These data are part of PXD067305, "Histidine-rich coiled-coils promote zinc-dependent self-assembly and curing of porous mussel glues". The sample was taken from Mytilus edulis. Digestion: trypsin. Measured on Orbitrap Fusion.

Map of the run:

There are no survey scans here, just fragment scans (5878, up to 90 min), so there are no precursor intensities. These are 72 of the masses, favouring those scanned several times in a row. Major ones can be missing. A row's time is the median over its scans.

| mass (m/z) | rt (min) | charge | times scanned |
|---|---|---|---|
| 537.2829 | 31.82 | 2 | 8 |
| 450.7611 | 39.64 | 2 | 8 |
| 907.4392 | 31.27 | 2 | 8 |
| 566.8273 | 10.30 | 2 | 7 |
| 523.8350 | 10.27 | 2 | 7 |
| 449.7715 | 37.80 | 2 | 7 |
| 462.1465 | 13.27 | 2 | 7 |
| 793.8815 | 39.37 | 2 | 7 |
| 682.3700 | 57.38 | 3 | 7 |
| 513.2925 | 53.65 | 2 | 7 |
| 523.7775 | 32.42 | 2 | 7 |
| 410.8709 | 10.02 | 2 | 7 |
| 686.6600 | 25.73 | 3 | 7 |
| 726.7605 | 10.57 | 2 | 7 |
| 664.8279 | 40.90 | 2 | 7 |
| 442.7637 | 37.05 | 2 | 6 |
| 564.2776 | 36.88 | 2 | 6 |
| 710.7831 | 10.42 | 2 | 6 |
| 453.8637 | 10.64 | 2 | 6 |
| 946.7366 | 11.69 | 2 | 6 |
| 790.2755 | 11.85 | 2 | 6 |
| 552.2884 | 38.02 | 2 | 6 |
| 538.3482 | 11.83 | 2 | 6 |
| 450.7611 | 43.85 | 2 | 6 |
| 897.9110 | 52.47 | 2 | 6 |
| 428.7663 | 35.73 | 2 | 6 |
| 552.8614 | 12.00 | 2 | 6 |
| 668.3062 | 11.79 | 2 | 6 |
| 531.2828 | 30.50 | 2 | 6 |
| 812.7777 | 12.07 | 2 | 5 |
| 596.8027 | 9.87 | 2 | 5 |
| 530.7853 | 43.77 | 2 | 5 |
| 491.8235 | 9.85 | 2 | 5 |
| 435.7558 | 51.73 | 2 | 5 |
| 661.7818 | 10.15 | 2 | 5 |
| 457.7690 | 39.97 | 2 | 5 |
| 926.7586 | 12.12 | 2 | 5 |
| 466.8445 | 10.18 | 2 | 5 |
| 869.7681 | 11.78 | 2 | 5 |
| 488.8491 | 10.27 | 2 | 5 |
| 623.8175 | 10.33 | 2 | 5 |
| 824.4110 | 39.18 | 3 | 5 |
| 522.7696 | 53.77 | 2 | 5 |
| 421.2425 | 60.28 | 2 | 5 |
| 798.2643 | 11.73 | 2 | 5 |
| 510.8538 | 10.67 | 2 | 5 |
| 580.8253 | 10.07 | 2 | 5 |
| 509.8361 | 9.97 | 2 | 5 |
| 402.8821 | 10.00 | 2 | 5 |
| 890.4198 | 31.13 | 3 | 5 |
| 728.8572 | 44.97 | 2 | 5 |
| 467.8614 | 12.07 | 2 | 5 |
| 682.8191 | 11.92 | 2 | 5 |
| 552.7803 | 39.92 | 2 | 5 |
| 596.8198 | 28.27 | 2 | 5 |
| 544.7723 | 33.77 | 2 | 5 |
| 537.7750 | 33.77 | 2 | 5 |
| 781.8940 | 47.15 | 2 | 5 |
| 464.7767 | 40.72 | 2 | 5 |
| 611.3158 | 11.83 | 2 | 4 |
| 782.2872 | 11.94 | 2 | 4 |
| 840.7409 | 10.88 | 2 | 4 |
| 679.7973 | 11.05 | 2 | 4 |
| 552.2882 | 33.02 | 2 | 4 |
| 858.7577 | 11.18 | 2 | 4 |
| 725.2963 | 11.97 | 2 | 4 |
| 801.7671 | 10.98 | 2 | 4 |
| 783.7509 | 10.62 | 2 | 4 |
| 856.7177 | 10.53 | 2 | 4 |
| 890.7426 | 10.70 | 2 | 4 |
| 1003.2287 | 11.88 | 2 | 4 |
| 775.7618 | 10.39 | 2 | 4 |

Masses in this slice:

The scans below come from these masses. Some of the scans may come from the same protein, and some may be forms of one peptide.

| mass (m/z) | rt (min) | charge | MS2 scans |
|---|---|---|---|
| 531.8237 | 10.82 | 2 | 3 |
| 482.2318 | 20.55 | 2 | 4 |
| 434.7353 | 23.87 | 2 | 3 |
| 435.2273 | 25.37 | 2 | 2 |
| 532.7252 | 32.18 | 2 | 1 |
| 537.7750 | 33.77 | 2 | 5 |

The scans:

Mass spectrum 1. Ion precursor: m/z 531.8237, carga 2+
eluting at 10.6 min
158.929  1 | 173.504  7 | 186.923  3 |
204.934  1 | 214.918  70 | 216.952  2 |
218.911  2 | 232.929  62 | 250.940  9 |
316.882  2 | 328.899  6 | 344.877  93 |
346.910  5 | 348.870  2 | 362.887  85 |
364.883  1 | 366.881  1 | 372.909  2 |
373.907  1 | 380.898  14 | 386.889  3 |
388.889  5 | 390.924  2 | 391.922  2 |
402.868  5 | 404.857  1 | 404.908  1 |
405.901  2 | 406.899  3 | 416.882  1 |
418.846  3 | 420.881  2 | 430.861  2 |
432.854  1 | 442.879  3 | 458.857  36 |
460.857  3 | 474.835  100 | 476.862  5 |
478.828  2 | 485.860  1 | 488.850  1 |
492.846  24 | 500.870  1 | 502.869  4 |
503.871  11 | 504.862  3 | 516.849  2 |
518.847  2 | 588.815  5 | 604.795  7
Best candidate: no reliable match

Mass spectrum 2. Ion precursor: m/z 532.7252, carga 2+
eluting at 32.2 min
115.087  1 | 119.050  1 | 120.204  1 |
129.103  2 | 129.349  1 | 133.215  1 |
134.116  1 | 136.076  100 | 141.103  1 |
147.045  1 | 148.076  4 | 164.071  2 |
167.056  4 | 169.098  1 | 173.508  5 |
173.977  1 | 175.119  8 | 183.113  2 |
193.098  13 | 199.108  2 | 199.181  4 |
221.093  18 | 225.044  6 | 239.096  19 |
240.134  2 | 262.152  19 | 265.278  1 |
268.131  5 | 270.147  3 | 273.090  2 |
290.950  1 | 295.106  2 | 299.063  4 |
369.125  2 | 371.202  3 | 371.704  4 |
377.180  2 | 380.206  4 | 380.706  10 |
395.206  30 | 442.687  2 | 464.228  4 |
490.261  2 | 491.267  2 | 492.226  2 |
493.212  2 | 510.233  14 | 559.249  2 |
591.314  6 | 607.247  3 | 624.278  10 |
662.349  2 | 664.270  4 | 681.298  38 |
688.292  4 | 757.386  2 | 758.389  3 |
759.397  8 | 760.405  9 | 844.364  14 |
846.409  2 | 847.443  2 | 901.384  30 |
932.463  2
Best candidate: YGYGNN(+0.98)GYR
Confidence: 0.99
From: Uncharacterized protein (MEDL_37916, A0A8S3STL6)
Peak assignments: 136.076 is Y immonium, 681.298 is y6, 395.206 is y3, 901.384 is y8, 221.093 is b2, 510.233 is y4, 844.364 is y7, 193.098 is a2, 624.278 is y5, 175.119 is y1, 664.270 is y6-NH3, 607.247 is y5-NH3, 492.226 is y4-H2O, 493.212 is y4-NH3, 442.687 is y8-NH3++

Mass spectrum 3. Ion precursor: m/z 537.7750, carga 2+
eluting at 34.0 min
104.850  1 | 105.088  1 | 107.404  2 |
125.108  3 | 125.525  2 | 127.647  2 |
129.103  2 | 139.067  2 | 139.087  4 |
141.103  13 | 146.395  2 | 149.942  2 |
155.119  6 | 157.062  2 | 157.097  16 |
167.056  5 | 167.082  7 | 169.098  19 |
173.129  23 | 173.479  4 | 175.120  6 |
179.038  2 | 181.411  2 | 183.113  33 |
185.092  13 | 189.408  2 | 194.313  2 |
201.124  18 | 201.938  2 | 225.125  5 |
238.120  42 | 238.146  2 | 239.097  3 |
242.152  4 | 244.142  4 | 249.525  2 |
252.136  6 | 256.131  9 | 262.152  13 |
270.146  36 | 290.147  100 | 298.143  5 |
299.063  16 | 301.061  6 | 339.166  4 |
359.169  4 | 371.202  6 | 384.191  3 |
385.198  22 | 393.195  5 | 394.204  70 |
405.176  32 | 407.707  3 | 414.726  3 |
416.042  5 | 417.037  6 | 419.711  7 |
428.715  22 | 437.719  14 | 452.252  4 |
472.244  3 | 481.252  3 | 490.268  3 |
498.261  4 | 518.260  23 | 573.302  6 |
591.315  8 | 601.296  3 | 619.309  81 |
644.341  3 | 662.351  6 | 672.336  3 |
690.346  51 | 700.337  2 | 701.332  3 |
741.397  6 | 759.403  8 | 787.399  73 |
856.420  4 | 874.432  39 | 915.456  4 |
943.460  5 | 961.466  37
Best candidate: unidentified

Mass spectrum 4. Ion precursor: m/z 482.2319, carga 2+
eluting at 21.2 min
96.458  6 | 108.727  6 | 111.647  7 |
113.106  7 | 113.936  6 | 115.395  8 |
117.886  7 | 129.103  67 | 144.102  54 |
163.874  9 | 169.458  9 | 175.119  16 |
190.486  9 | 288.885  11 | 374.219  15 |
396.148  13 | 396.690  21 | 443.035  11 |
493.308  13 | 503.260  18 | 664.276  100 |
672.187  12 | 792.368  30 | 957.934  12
Best candidate: no peptide assigned

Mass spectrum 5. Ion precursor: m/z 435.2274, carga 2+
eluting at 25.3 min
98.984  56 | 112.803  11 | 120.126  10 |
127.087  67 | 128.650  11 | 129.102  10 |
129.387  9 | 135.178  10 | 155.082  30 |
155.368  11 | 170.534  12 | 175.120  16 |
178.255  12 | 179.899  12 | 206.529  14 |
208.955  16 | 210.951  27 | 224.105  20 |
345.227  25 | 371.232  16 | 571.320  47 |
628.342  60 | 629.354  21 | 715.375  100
Best candidate: GPSGPQ(+0.98)GLR
Confidence: 0.98
From: Nongradient byssal (O76271)
Peak assignments: 715.375 is y7, 127.087 is a2, 628.342 is y6, 571.320 is y5, 155.082 is b2, 345.227 is y3, 224.105 is b3-H2O, 175.120 is y1

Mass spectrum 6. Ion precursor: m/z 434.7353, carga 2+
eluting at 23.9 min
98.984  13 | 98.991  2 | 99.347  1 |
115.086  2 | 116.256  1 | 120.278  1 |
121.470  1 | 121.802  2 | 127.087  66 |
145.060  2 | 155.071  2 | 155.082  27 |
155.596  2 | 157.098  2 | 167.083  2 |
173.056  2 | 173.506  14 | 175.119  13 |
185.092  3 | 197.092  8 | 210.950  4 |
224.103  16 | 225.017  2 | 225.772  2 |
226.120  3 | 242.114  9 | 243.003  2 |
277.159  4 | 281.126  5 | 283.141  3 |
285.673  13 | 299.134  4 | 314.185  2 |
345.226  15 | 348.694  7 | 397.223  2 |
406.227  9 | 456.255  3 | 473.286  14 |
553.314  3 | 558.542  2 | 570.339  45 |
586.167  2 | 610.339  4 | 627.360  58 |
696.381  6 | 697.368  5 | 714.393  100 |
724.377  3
Relative to scan 5, the neutral mass is about 0.98 Da lighter. The peaks in common include scan 5's b2, y1 and y3. Shifted by that mass: that scan's y5 to 570.339, y6 to 627.360, y7 to 714.393.
Best candidate: GPSGPQGLR
Confidence: 0.99
From: Nongradient byssal (O76271)
Peak assignments: 714.393 is y7, 127.087 is a2, 627.360 is y6, 570.339 is y5, 155.082 is b2, 224.103 is b3-H2O, 345.226 is y3, 473.286 is y4, 175.119 is y1, 285.673 is y5++, 242.114 is b3, 406.227 is y8++, 348.694 is y7-H2O++, 696.381 is y7-H2O, 697.368 is y7-NH3, 281.126 is b4-H2O, 610.339 is y6-NH3, 299.134 is b4, 277.159 is y5-NH3++, 456.255 is y4-NH3, 185.092 is internal PS, 553.314 is y5-NH3, 283.141 is internal GPQ, 226.120 is internal PQ, 157.098 is internal PS-CO, 145.060 is internal SG, 397.223 is y8-H2O++, 314.185 is y6++, 167.083 is internal PS-H2O

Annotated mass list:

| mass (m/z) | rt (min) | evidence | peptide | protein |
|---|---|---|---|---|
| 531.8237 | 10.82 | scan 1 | unlabelled | - |
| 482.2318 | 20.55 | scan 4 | unlabelled | - |
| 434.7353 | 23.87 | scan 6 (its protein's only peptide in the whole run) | GPSGPQGLR | Nongradient byssal (O76271) (rests on one peptide) |
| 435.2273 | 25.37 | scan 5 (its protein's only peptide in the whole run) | GPSGPQ(+0.98)GLR | Nongradient byssal (O76271) (rests on one peptide) |
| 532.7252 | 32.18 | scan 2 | YGYGNN(+0.98)GYR | Uncharacterized protein (A0A8S3STL6) |
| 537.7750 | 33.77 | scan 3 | unlabelled | - |